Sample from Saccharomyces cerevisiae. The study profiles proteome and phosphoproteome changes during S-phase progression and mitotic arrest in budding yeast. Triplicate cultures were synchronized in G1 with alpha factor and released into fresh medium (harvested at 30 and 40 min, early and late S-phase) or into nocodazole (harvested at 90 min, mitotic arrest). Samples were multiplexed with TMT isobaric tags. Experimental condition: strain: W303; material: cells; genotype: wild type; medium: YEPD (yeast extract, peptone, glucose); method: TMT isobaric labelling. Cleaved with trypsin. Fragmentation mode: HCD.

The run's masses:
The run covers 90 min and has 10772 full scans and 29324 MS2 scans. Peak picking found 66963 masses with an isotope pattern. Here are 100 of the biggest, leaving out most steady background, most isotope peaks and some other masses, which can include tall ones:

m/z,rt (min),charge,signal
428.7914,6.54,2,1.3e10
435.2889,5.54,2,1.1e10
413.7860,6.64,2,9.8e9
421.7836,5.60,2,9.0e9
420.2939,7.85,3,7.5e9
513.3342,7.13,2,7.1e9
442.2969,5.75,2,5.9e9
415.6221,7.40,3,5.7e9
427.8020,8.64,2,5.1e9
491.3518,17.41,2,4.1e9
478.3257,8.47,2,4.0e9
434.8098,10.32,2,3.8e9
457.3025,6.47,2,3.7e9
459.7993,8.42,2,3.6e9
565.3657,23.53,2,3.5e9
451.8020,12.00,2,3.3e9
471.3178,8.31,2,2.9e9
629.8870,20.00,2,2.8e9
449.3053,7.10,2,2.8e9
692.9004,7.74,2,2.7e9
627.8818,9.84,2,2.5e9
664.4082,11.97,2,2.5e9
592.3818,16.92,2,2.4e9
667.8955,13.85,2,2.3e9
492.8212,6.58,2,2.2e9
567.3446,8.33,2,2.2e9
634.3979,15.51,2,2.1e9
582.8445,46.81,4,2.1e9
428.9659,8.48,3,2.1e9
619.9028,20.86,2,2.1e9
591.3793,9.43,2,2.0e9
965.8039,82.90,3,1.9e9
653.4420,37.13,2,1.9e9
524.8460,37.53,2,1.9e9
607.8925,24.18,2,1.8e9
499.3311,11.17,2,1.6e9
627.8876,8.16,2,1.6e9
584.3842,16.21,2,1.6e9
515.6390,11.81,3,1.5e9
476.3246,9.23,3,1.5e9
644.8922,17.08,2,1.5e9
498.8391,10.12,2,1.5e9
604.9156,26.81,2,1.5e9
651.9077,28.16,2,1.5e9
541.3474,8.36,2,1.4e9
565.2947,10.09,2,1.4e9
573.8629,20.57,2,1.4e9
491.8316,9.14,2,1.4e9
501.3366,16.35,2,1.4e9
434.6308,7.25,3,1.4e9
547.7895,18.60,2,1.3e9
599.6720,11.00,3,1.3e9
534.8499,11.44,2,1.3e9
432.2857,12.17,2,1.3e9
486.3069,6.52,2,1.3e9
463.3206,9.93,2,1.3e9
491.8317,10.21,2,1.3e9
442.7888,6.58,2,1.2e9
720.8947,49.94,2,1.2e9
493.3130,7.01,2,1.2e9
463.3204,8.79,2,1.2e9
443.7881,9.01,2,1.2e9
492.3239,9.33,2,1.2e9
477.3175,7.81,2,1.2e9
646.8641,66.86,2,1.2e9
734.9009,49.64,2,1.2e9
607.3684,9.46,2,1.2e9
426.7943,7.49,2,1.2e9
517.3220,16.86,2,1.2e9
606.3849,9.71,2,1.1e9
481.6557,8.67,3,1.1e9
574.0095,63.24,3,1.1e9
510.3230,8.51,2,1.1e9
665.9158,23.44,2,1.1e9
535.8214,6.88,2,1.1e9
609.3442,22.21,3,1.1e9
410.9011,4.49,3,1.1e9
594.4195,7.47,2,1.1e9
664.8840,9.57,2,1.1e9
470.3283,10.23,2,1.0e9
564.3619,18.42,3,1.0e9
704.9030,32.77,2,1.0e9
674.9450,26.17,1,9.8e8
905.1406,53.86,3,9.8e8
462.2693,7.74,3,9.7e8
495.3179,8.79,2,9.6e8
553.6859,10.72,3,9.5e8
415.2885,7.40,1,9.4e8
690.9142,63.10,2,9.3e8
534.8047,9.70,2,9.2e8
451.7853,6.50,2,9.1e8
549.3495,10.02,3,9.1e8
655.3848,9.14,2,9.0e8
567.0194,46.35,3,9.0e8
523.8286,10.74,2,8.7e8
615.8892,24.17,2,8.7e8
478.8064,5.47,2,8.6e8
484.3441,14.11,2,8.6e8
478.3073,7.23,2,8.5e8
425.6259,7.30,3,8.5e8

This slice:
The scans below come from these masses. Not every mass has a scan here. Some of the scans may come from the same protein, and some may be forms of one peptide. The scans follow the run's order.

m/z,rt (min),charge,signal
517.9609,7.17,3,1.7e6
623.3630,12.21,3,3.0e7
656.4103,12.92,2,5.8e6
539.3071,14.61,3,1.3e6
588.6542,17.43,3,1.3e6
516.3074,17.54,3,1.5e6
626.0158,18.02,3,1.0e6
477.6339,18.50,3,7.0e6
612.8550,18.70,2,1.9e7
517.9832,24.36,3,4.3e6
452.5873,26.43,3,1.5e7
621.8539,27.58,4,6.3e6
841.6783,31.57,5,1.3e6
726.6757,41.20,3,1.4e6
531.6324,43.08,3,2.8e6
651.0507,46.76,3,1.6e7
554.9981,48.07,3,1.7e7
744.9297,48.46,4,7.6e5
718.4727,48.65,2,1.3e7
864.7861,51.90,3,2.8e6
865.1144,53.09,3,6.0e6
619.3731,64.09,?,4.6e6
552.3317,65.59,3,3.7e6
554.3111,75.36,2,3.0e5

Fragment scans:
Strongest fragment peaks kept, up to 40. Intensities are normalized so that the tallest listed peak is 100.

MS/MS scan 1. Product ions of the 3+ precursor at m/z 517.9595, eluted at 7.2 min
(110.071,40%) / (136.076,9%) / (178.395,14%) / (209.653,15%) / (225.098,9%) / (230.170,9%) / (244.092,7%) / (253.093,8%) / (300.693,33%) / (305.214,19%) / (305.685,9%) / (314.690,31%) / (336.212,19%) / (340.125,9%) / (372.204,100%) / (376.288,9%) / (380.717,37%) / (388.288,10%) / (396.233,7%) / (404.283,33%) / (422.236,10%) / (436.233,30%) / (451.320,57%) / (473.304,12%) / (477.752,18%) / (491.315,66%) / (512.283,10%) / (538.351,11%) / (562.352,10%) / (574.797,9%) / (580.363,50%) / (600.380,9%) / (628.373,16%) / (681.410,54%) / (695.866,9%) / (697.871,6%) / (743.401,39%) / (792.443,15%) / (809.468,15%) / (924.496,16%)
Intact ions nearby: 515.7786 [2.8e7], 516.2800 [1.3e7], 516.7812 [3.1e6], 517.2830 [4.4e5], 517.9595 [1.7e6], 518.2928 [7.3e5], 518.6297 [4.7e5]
Leading candidate: [+304.2071]-VSHDQTEK[+304.2071] [0.99]
What each peak is:
m/z 110.071: immonium H
m/z 225.098: int SH
m/z 244.092: int DQ
m/z 253.093: int HD
m/z 305.214: whole tag
m/z 305.685: b3-H2O++
m/z 314.690: b3++
m/z 340.125: int SHD
m/z 372.204: b4++
m/z 376.288: a1
m/z 396.233: y4-H2O++
m/z 404.283: b1
m/z 436.233: b5++
m/z 451.320: y1
m/z 473.304: b2-H2O
m/z 477.752: b6-H2O++
m/z 491.315: b2
m/z 512.283: precursor-NH3+++
m/z 562.352: y2-H2O
m/z 574.797: y7++
m/z 580.363: y2
m/z 600.380: a3
m/z 628.373: b3
m/z 681.410: y3
m/z 743.401: b4
m/z 792.443: y4-NH3
m/z 809.468: y4
m/z 924.496: y5

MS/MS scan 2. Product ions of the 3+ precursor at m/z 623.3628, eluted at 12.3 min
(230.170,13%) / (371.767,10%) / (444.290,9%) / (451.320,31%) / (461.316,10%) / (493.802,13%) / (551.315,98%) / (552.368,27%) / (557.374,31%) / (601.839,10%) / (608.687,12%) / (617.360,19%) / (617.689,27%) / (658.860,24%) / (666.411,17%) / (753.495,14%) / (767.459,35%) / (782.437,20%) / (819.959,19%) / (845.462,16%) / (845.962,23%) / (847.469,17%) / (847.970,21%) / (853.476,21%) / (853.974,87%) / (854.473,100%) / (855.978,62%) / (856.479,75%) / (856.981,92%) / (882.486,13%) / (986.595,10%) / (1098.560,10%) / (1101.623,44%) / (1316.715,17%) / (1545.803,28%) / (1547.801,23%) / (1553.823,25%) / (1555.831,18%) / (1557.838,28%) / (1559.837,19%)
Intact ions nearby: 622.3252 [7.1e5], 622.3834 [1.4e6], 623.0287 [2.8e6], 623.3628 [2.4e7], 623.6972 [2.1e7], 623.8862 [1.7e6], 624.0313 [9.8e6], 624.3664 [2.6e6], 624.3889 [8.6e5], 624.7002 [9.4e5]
Leading candidate: [+304.2071]-RLPVSEDTNTK[+304.2071] [0.99]
What each peak is:
m/z 451.320: y1
m/z 461.316: b1
m/z 493.802: b6++
m/z 551.315: b7++
m/z 552.368: y2
m/z 557.374: b2-NH3
m/z 601.839: b8++
m/z 617.360: precursor-H2O+++
m/z 617.689: precursor-NH3+++
m/z 658.860: b9++
m/z 666.411: y3
m/z 753.495: b4-NH3
m/z 767.459: y4
m/z 882.486: y5
m/z 986.595: b6
m/z 1098.560: y7
m/z 1101.623: b7
m/z 1316.715: b9

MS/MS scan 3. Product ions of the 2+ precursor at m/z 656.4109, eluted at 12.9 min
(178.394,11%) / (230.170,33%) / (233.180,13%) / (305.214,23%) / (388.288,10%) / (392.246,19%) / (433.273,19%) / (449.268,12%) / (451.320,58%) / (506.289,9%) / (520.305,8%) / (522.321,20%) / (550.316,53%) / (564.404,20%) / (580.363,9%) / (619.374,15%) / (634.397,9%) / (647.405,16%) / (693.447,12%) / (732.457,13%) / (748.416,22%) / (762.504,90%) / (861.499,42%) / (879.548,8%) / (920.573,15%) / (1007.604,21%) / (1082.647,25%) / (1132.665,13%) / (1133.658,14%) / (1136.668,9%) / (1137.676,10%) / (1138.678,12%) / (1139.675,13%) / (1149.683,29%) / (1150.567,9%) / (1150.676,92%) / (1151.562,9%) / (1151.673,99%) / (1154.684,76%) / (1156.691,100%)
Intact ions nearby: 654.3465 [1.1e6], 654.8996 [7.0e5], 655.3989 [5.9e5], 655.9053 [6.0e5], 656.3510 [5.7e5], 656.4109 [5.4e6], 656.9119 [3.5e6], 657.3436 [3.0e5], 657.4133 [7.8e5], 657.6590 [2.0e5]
Leading candidate: [+304.2071]-SGTPTLK[+304.2071] [0.90]
What each peak is:
m/z 305.214: whole tag
m/z 392.246: b1
m/z 449.268: b2
m/z 451.320: y1
m/z 522.321: a3
m/z 550.316: b3
m/z 564.404: y2
m/z 647.405: precursor-H2O++
m/z 748.416: b5
m/z 762.504: y4
m/z 861.499: b6
m/z 920.573: y6

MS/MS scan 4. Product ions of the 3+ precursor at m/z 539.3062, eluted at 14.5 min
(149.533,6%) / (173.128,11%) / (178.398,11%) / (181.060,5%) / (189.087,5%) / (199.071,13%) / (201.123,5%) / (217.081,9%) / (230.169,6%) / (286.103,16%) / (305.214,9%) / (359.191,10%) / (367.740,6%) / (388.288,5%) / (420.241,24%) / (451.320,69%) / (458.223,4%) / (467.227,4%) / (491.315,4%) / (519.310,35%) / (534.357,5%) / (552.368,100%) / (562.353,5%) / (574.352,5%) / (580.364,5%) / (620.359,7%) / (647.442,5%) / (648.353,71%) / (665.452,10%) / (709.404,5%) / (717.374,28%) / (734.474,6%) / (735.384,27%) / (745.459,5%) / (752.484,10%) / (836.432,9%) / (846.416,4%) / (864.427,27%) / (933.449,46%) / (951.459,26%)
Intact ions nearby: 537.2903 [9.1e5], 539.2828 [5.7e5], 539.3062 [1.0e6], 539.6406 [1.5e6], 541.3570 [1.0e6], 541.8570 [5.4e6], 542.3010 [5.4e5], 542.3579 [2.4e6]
Leading candidate: [+304.2071]-DVESESLTK[+304.2071] [0.99]
What each peak is:
m/z 173.128: int SL-CO
m/z 189.087: int ES-CO
m/z 199.071: int ES-H2O
m/z 201.123: int SL
m/z 217.081: int ES
m/z 305.214: whole tag
m/z 367.740: y4-H2O++
m/z 420.241: b1
m/z 451.320: y1
m/z 491.315: a2
m/z 519.310: b2
m/z 534.357: y2-H2O
m/z 552.368: y2
m/z 620.359: a3
m/z 647.442: y3-H2O
m/z 648.353: b3
m/z 665.452: y3
m/z 717.374: b4-H2O
m/z 734.474: y4-H2O
m/z 735.384: b4
m/z 752.484: y4
m/z 836.432: a5
m/z 846.416: b5-H2O
m/z 864.427: b5
m/z 933.449: b6-H2O
m/z 951.459: b6

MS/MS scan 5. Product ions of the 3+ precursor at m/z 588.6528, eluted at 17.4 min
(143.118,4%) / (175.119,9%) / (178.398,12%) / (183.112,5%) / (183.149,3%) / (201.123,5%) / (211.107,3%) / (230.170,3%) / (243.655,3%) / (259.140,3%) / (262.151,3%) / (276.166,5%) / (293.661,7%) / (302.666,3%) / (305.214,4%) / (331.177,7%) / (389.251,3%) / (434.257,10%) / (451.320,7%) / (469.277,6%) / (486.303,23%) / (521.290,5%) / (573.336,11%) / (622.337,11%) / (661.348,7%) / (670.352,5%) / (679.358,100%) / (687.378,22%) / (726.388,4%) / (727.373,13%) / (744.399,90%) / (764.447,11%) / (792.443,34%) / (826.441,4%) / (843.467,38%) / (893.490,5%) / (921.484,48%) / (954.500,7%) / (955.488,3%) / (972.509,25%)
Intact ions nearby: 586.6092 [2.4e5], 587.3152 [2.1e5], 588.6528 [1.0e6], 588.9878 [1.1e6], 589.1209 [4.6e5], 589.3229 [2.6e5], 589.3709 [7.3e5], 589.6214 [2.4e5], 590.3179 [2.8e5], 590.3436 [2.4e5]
Leading candidate: [+304.2071]-ESTGIEVGNSPITR [0.99]
What each peak is:
m/z 175.119: y1
m/z 243.655: y4++
m/z 259.140: y2-NH3
m/z 276.166: y2
m/z 305.214: whole tag
m/z 389.251: y3
m/z 434.257: b1
m/z 469.277: y4-NH3
m/z 486.303: y4
m/z 521.290: b2
m/z 573.336: y5
m/z 622.337: b3
m/z 661.348: b4-H2O
m/z 670.352: y6-NH3
m/z 679.358: b4
m/z 687.378: y6
m/z 726.388: y7-H2O
m/z 727.373: y7-NH3
m/z 744.399: y7
m/z 764.447: a5
m/z 792.443: b5
m/z 826.441: y8-NH3
m/z 843.467: y8
m/z 893.490: a6
m/z 921.484: b6
m/z 954.500: y9-H2O
m/z 955.488: y9-NH3
m/z 972.509: y9

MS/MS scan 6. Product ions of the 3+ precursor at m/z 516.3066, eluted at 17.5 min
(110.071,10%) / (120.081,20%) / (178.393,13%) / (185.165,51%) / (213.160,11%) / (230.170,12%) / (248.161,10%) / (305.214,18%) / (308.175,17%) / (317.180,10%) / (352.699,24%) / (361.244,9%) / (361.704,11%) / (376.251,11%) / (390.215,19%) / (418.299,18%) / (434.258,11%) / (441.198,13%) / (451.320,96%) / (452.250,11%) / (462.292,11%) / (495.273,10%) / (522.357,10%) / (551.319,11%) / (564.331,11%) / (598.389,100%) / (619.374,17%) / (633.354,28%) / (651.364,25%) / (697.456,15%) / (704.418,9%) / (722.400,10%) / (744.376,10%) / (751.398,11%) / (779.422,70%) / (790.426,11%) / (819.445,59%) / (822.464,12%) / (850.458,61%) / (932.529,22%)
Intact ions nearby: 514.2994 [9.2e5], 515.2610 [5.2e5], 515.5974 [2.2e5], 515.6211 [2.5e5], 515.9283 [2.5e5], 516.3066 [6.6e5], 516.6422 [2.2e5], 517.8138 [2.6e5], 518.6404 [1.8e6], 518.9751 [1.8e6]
Leading candidate: [+304.2071]-ATSSAGAVFK[+304.2071] [0.99]
What each peak is:
m/z 120.081: immonium F
m/z 305.214: whole tag
m/z 376.251: b1
m/z 451.320: y1
m/z 564.331: b3
m/z 598.389: y2
m/z 633.354: b4-H2O
m/z 651.364: b4
m/z 697.456: y3
m/z 722.400: b5
m/z 779.422: b6
m/z 822.464: a7
m/z 850.458: b7

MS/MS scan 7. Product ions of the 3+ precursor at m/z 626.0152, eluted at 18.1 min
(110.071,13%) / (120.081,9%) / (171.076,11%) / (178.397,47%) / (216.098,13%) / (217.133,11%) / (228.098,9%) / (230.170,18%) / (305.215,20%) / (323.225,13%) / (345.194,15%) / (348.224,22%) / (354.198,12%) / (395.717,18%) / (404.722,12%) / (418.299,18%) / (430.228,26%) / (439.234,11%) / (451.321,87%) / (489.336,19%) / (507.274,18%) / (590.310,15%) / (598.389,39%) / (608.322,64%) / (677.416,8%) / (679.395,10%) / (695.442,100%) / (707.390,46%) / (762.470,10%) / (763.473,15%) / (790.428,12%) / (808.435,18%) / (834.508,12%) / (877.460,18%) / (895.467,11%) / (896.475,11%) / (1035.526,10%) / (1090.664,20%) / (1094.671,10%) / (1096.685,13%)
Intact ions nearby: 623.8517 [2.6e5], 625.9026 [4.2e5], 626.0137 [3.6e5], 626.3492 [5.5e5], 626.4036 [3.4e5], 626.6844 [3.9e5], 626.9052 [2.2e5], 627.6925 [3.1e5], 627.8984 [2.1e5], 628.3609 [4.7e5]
Leading candidate: [+304.2071]-SDTVTSASQPFK[+304.2071] [0.99]
What each peak is:
m/z 120.081: immonium F
m/z 216.098: int SQ
m/z 305.215: whole tag
m/z 348.224: y3++
m/z 451.321: y1
m/z 507.274: b2
m/z 590.310: b3-H2O
m/z 598.389: y2
m/z 608.322: b3
m/z 679.395: a4
m/z 695.442: y3
m/z 707.390: b4
m/z 790.428: b5-H2O
m/z 808.435: b5
m/z 877.460: b6-H2O
m/z 895.467: b6
m/z 896.475: b6 M+1
m/z 1035.526: b8-H2O

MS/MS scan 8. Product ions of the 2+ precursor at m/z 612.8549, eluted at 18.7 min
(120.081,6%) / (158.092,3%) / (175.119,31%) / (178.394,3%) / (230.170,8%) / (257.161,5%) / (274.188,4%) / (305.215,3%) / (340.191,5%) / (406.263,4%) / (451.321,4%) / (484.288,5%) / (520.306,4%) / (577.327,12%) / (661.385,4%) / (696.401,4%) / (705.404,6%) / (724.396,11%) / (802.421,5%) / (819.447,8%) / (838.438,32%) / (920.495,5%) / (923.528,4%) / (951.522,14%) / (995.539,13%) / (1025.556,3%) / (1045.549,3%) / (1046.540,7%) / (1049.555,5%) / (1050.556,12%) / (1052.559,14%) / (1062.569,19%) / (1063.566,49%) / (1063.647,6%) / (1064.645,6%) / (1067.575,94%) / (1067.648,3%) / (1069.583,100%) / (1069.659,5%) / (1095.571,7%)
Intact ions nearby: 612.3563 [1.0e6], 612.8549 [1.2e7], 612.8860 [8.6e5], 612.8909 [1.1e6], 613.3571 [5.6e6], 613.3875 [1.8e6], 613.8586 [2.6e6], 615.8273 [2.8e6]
Leading candidate: [+304.2071]-TNGFNLVR [0.99]
What each peak is:
m/z 120.081: immonium F
m/z 158.092: y1-NH3
m/z 175.119: y1
m/z 257.161: y2-NH3
m/z 274.188: y2
m/z 305.215: whole tag
m/z 406.263: b1
m/z 484.288: y4-NH3
m/z 520.306: b2
m/z 577.327: b3
m/z 696.401: a4
m/z 705.404: y6
m/z 724.396: b4
m/z 802.421: y7-NH3
m/z 819.447: y7
m/z 838.438: b5
m/z 923.528: a6
m/z 951.522: b6

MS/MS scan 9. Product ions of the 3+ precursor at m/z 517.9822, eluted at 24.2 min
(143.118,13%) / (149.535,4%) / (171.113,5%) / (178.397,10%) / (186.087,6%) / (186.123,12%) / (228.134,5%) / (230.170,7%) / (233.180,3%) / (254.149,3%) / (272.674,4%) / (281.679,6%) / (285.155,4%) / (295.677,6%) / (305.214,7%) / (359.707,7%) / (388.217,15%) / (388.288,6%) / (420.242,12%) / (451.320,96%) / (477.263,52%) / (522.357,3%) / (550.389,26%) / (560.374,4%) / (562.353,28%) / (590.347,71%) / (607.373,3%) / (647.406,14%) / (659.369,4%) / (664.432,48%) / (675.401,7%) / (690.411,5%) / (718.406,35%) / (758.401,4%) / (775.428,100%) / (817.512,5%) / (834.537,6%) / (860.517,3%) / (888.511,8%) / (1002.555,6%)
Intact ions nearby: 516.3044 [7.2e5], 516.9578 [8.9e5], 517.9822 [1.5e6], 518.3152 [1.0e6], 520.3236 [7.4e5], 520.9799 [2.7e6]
Leading candidate: [+304.2071]-DGIQGINVK[+304.2071] [0.99]
What each peak is:
m/z 143.118: int GI-CO
m/z 171.113: int GI
m/z 186.087: int QG
m/z 228.134: int IN
m/z 285.155: int GIN
m/z 305.214: whole tag
m/z 420.242: b1
m/z 451.320: y1
m/z 477.263: b2
m/z 550.389: y2
m/z 562.353: a3
m/z 590.347: b3
m/z 647.406: y3-NH3
m/z 664.432: y3
m/z 690.411: a4
m/z 718.406: b4
m/z 758.401: b5-NH3
m/z 775.428: b5
m/z 817.512: y5-NH3
m/z 834.537: y5
m/z 860.517: a6
m/z 888.511: b6
m/z 1002.555: b7

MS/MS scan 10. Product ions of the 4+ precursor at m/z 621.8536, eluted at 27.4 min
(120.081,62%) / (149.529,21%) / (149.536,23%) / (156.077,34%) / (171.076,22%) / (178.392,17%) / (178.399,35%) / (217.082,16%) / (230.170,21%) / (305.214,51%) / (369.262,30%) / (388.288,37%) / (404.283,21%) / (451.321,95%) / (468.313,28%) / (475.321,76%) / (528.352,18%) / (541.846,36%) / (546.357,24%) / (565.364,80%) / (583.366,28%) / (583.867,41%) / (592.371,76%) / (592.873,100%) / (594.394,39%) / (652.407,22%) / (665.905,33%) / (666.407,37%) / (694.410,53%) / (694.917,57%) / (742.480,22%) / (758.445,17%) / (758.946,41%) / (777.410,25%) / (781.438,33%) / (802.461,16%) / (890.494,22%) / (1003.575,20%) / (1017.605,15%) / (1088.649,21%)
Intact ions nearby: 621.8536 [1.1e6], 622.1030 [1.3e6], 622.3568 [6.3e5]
Leading candidate: [+304.2071]-K[+304.2071]PTFTFGQSTSENK[+304.2071] [0.99]
What each peak is:
m/z 120.081: immonium F
m/z 217.082: int SE
m/z 305.214: whole tag
m/z 369.262: b1++
m/z 451.321: y1
m/z 468.313: b3++
m/z 541.846: b4++
m/z 565.364: y2
m/z 583.366: b5-H2O++
m/z 592.371: b5++
m/z 592.873: b5++ M+1
m/z 665.905: b6++
m/z 666.407: b6++ M+1
m/z 694.410: y3
m/z 758.445: b8++
m/z 781.438: y4

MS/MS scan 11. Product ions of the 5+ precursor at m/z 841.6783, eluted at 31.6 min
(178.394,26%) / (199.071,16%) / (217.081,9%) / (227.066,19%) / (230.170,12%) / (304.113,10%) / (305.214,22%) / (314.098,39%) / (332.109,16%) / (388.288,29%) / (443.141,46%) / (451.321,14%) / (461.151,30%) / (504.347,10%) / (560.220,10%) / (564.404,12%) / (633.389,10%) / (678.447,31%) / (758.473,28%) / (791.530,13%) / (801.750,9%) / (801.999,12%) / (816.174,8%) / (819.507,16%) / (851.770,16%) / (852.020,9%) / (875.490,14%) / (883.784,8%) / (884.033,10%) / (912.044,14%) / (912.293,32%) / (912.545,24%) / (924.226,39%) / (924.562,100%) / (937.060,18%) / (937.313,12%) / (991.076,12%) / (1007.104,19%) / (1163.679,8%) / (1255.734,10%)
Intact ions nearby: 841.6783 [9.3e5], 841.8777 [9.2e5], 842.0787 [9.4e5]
Leading candidate: [+42.0106]-SDSEVNQEAK[+304.2071]PEVK[+304.2071]PEVK[+304.2071]PETHINLK[+304.2071] [0.90]
What each peak is:
m/z 217.081: a2
m/z 227.066: b2-H2O
m/z 304.113: a3
m/z 305.214: whole tag
m/z 314.098: b3-H2O
m/z 332.109: b3
m/z 443.141: b4-H2O
m/z 451.321: y1
m/z 461.151: b4
m/z 504.347: int AK[+304.2071]
m/z 560.220: b5
m/z 564.404: y2
m/z 633.389: int EAK[+304.2071]
m/z 678.447: y3
m/z 758.473: int K[+304.2071]PEV
m/z 791.530: y4
m/z 924.226: y16+++
m/z 924.562: y16+++ M+1
m/z 1007.104: y12++
m/z 1255.734: y8

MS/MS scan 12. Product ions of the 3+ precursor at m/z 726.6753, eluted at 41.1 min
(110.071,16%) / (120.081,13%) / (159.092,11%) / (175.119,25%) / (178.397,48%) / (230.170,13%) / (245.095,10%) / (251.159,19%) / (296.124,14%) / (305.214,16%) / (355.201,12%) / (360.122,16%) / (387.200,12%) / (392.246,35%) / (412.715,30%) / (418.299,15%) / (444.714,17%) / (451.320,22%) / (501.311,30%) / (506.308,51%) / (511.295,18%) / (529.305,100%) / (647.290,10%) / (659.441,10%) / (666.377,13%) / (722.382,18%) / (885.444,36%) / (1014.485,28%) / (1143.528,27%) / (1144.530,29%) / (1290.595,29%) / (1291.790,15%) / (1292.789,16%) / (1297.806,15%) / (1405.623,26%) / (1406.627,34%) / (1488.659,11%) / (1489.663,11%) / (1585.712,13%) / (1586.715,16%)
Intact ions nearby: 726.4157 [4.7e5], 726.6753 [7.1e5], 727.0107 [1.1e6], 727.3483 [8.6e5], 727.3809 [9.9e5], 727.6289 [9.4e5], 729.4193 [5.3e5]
Leading candidate: [+304.2071]-SHPM[+15.9949]DFEEYTDAFLR [0.99]
What each peak is:
m/z 110.071: immonium H
m/z 120.081: immonium F
m/z 175.119: y1
m/z 245.095: int PM[+15.9949]
m/z 305.214: whole tag
m/z 360.122: int PM[+15.9949]D
m/z 387.200: b4++
m/z 392.246: b1
m/z 444.714: b5++
m/z 501.311: a2
m/z 506.308: y4
m/z 511.295: b2-H2O
m/z 529.305: b2
m/z 647.290: b8++
m/z 722.382: y6
m/z 885.444: y7
m/z 1014.485: y8
m/z 1143.528: y9
m/z 1144.530: y9 M+1
m/z 1290.595: y10
m/z 1405.623: y11
m/z 1406.627: y11 M+1
m/z 1488.659: y12-CH4SO
m/z 1489.663: y12-CH4SO M+1
m/z 1585.712: y13-CH4SO
m/z 1586.715: y13-CH4SO M+1

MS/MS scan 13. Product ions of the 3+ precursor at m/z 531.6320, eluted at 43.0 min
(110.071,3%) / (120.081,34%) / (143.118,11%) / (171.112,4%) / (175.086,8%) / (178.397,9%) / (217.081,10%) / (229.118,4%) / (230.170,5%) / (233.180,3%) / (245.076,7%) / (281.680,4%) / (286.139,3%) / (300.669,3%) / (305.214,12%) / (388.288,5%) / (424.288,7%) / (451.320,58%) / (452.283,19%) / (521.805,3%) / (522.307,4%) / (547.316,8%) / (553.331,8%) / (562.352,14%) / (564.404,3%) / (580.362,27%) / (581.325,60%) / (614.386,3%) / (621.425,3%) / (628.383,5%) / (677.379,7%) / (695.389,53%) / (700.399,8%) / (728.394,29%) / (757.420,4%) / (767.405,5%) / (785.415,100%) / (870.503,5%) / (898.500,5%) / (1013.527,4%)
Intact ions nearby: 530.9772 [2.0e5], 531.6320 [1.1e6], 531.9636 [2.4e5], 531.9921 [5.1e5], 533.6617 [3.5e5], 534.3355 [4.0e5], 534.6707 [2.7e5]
Leading candidate: [+304.2071]-FEFGIDEK[+304.2071] [0.99]
What each peak is:
m/z 120.081: immonium F
m/z 143.118: int GI-CO
m/z 171.112: int GI
m/z 217.081: int DE-CO
m/z 229.118: int ID
m/z 245.076: int DE
m/z 281.680: y2-H2O++
m/z 286.139: int GID
m/z 305.214: whole tag
m/z 424.288: a1
m/z 451.320: y1
m/z 452.283: b1
m/z 553.331: a2
m/z 562.352: y2-H2O
m/z 580.362: y2
m/z 581.325: b2
m/z 677.379: y3-H2O
m/z 695.389: y3
m/z 700.399: a3
m/z 728.394: b3
m/z 757.420: a4
m/z 767.405: b4-H2O
m/z 785.415: b4
m/z 870.503: a5
m/z 898.500: b5
m/z 1013.527: b6

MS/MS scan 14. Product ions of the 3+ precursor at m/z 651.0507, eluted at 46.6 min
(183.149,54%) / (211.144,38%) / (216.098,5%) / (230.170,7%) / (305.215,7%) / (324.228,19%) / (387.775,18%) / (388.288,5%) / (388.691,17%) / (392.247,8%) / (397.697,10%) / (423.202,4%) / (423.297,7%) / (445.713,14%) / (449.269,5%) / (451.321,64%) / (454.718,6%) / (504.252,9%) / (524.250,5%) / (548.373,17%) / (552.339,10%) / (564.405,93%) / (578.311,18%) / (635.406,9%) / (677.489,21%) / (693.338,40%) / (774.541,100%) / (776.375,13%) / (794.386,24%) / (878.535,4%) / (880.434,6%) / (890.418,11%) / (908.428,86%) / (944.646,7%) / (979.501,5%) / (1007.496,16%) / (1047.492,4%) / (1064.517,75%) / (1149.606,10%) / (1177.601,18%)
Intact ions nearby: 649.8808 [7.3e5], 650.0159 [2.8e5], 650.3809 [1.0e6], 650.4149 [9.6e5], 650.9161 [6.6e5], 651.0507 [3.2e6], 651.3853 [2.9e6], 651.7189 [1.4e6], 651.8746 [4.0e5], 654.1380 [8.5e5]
Leading candidate: [+304.2071]-SGEDTNVGLPILK[+304.2071] [0.99]
What each peak is:
m/z 183.149: int LP-CO
m/z 211.144: int LP
m/z 216.098: int TN
m/z 305.215: whole tag
m/z 324.228: int LPI
m/z 387.775: y4++
m/z 392.247: b1
m/z 449.269: b2
m/z 451.321: y1
m/z 564.405: y2
m/z 578.311: b3
m/z 677.489: y3
m/z 693.338: b4
m/z 774.541: y4
m/z 776.375: b5-H2O
m/z 794.386: b5
m/z 880.434: a6
m/z 890.418: b6-H2O
m/z 908.428: b6
m/z 944.646: y6
m/z 979.501: a7
m/z 1007.496: b7
m/z 1047.492: b8-NH3
m/z 1064.517: b8
m/z 1149.606: a9
m/z 1177.601: b9

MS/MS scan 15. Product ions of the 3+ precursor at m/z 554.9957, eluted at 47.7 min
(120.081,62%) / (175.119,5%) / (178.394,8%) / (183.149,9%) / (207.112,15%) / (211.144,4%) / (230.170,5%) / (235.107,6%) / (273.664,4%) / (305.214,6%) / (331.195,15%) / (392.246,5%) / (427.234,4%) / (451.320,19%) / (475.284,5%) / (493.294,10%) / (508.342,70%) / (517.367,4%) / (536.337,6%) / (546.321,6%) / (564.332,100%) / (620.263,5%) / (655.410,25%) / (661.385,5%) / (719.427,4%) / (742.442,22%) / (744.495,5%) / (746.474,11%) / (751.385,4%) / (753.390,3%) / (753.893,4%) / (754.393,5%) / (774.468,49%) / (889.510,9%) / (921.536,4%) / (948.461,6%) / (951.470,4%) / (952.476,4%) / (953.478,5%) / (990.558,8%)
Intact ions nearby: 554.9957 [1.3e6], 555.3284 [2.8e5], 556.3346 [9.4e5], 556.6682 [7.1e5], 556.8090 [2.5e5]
Leading candidate: [+304.2071]-STAPIFSFGK[+304.2071] [0.99]
What each peak is:
m/z 120.081: immonium F
m/z 183.149: int PI-CO
m/z 207.112: int FS-CO
m/z 211.144: int PI
m/z 235.107: int FS
m/z 305.214: whole tag
m/z 392.246: b1
m/z 451.320: y1
m/z 475.284: b2-H2O
m/z 493.294: b2
m/z 508.342: y2
m/z 536.337: a3
m/z 546.321: b3-H2O
m/z 564.332: b3
m/z 655.410: y3
m/z 661.385: b4
m/z 742.442: y4
m/z 746.474: a5
m/z 774.468: b5
m/z 889.510: y5
m/z 921.536: b6
m/z 990.558: b7-H2O

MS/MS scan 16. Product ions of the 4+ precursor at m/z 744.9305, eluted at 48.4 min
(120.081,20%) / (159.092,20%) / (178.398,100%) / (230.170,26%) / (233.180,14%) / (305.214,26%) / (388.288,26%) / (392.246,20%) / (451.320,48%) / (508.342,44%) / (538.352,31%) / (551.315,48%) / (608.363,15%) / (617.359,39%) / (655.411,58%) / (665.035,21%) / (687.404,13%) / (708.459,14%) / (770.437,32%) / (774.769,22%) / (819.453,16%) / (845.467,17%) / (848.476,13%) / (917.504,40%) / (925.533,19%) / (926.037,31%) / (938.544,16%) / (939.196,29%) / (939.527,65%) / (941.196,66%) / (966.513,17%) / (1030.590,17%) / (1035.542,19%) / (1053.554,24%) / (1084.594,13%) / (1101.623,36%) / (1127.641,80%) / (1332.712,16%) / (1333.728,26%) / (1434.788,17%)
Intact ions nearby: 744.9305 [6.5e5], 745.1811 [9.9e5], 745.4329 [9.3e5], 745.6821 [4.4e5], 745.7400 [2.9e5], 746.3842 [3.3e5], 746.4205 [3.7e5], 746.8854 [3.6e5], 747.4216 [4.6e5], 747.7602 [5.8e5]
Relative to scan 2, this peptide measures about 1108.63 Da heavier. The peaks in common include that scan's b7, b7++ and y1.
Leading candidate: [+304.2071]-RLPVSEDTNTK[+304.2071]PLFDFGK[+304.2071] [0.90]
What each peak is:
m/z 120.081: immonium F
m/z 305.214: whole tag
m/z 451.320: y1
m/z 508.342: y2
m/z 551.315: b7++
m/z 617.359: b11+++
m/z 655.411: y3
m/z 687.404: b13+++
m/z 770.437: y4
m/z 774.769: b15+++
m/z 917.504: y5
m/z 925.533: b11++
m/z 926.037: b11++ M+1
m/z 938.544: y11++
m/z 1030.590: y6
m/z 1084.594: b7-NH3
m/z 1101.623: b7
m/z 1127.641: y7

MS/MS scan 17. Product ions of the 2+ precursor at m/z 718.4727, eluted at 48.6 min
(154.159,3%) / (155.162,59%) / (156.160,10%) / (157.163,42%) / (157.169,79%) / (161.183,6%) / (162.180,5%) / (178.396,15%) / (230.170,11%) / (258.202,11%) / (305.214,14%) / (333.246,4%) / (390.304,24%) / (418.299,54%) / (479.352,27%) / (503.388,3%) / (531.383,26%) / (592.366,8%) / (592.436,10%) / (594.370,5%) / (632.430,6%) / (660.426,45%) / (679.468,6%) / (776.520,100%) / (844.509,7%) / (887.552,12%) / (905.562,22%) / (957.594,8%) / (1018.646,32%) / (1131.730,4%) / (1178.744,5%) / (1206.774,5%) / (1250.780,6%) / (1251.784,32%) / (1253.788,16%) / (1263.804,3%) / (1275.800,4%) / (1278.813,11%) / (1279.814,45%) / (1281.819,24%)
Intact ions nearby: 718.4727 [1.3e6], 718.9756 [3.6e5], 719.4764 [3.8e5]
Leading candidate: unknown

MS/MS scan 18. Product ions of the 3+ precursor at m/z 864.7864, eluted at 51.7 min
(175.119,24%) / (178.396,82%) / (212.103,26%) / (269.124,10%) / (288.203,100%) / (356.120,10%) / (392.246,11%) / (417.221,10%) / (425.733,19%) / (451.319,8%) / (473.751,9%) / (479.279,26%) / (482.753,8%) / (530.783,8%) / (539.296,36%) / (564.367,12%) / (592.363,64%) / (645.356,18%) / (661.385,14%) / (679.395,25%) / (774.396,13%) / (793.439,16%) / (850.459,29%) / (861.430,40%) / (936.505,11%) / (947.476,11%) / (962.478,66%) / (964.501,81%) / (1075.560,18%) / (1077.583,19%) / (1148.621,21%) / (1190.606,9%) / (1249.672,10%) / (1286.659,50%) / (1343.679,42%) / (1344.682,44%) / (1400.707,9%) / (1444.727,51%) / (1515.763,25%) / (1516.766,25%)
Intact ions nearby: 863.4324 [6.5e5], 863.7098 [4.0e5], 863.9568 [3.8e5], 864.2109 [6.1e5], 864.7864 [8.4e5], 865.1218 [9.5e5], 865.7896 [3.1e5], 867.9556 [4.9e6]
Leading candidate: [+304.2071]-SSISNGNLATGPNLTSEIEDLR [0.99]
What each peak is:
m/z 175.119: y1
m/z 212.103: int PN
m/z 269.124: int GPN
m/z 288.203: y2
m/z 392.246: b1
m/z 479.279: b2
m/z 564.367: a3
m/z 592.363: b3
m/z 645.356: y5
m/z 661.385: b4-H2O
m/z 679.395: b4
m/z 774.396: y6
m/z 793.439: b5
m/z 850.459: b6
m/z 861.430: y7
m/z 936.505: a7
m/z 947.476: b7-NH3
m/z 962.478: y8
m/z 964.501: b7
m/z 1075.560: y9
m/z 1077.583: b8
m/z 1148.621: b9
m/z 1249.672: b10
m/z 1286.659: y11
m/z 1343.679: y12
m/z 1344.682: y12 M+1
m/z 1444.727: y13
m/z 1515.763: y14
m/z 1516.766: y14 M+1

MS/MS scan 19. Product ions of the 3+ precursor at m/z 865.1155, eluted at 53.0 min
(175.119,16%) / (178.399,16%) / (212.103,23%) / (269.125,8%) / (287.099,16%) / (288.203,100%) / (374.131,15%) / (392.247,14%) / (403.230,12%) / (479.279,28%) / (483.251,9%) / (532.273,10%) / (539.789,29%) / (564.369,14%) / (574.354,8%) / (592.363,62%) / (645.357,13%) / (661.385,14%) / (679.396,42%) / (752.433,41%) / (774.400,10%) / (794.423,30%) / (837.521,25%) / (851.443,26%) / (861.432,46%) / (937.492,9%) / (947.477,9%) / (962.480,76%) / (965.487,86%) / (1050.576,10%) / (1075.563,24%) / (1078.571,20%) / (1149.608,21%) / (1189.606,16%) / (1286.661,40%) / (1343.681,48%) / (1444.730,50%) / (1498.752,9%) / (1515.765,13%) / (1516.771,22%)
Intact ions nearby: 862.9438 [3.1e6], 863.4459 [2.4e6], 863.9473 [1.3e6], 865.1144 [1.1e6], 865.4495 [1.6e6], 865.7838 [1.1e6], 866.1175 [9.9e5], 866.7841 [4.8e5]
Relative to scan 18, this peptide measures about 0.99 Da heavier. The peaks in common include that scan's y6, y7, y8, y9, y11, y12, y13 and y14. Moved by the same mass: scan 18's b5 to 794.423, b6 to 851.443, b7 to 965.487, b8 to 1078.571, b9 to 1149.608.
Leading candidate: [+304.2071]-SSISN[+0.9840]GNLATGPNLTSEIEDLR [0.99]
What each peak is:
m/z 175.119: y1
m/z 212.103: int PN
m/z 269.125: int GPN
m/z 287.099: int N[+0.9840]GN
m/z 288.203: y2
m/z 374.131: int SN[+0.9840]GN
m/z 392.247: b1
m/z 403.230: y3
m/z 479.279: b2
m/z 532.273: y4
m/z 564.369: a3
m/z 574.354: b3-H2O
m/z 592.363: b3
m/z 645.357: y5
m/z 661.385: b4-H2O
m/z 679.396: b4
m/z 774.400: y6
m/z 794.423: b5
m/z 851.443: b6
m/z 861.432: y7
m/z 937.492: a7
m/z 947.477: b7-H2O
m/z 962.480: y8
m/z 965.487: b7
m/z 1050.576: a8
m/z 1075.563: y9
m/z 1078.571: b8
m/z 1149.608: b9
m/z 1189.606: y10
m/z 1286.661: y11
m/z 1343.681: y12
m/z 1444.730: y13
m/z 1498.752: y14-NH3
m/z 1515.765: y14
m/z 1516.771: y14 M+1

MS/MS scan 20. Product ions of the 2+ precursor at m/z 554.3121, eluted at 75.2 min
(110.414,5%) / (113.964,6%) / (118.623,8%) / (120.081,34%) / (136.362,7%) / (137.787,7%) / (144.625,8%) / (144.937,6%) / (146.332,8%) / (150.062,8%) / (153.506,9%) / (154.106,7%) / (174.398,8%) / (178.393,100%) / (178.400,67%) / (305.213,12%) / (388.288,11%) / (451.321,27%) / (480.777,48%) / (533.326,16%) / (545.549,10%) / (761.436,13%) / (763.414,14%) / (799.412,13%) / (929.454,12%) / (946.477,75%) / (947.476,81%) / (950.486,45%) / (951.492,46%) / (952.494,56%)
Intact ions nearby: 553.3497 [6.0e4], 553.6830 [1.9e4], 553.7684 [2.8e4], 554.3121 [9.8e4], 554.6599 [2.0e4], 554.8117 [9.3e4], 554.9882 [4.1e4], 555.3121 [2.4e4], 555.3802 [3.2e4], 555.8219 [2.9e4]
Leading candidate: no peptide assigned

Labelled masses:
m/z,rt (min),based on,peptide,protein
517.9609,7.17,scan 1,[+304.2071]-VSHDQTEK[+304.2071],YER079W
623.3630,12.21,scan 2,[+304.2071]-RLPVSEDTNTK[+304.2071],NUP1
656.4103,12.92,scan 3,[+304.2071]-SGTPTLK[+304.2071],NUP1
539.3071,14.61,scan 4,[+304.2071]-DVESESLTK[+304.2071],YFR016C
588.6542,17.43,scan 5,[+304.2071]-ESTGIEVGNSPITR,YFR016C
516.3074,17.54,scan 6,[+304.2071]-ATSSAGAVFK[+304.2071],NUP1
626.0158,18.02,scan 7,[+304.2071]-SDTVTSASQPFK[+304.2071],NUP1
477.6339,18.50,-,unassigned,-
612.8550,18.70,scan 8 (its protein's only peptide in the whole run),[+304.2071]-TNGFNLVR,EXG2 (rests on one peptide)
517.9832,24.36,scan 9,[+304.2071]-DGIQGINVK[+304.2071],YER079W
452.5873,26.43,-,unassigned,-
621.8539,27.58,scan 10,[+304.2071]-K[+304.2071]PTFTFGQSTSENK[+304.2071],NUP1
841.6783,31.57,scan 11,[+42.0106]-SDSEVNQEAK[+304.2071]PEVK[+304.2071]PEVK[+304.2071]PETHINLK[+304.2071],SMT3
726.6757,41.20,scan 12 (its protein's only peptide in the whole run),[+304.2071]-SHPM[+15.9949]DFEEYTDAFLR,SAP30 (rests on one peptide)
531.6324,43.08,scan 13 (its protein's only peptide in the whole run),[+304.2071]-FEFGIDEK[+304.2071],ADE1 (rests on one peptide)
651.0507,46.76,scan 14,[+304.2071]-SGEDTNVGLPILK[+304.2071],NUP1
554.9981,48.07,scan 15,[+304.2071]-STAPIFSFGK[+304.2071],NUP1
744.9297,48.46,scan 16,[+304.2071]-RLPVSEDTNTK[+304.2071]PLFDFGK[+304.2071],NUP1
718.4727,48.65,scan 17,unassigned,-
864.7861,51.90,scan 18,[+304.2071]-SSISNGNLATGPNLTSEIEDLR,NUP1
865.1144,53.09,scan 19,[+304.2071]-SSISN[+0.9840]GNLATGPNLTSEIEDLR,NUP1
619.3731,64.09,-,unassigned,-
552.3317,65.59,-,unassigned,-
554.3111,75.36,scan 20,unassigned,-

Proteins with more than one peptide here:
- Scans 1 and 9: 2 peptides of Uncharacterized protein YER079W (YER079W, P40052). These scans cover residues 72-80 and 138-145 of its 210 residues.
- Scans 2, 3, 6, 7, 10, 14, 15, 16, 18 and 19: 9 peptides of Nucleoporin NUP1 (NUP1, P20676). These scans cover residues 176-188, 249-270, 311-317, 353-362, 412-423, 443-452, 471-488 and 568-581 of its 1076 residues.
- Scans 4 and 5: 2 peptides of Uncharacterized protein YFR016C (YFR016C, P43597). These scans cover residues 171-184 and 335-343 of its 1233 residues.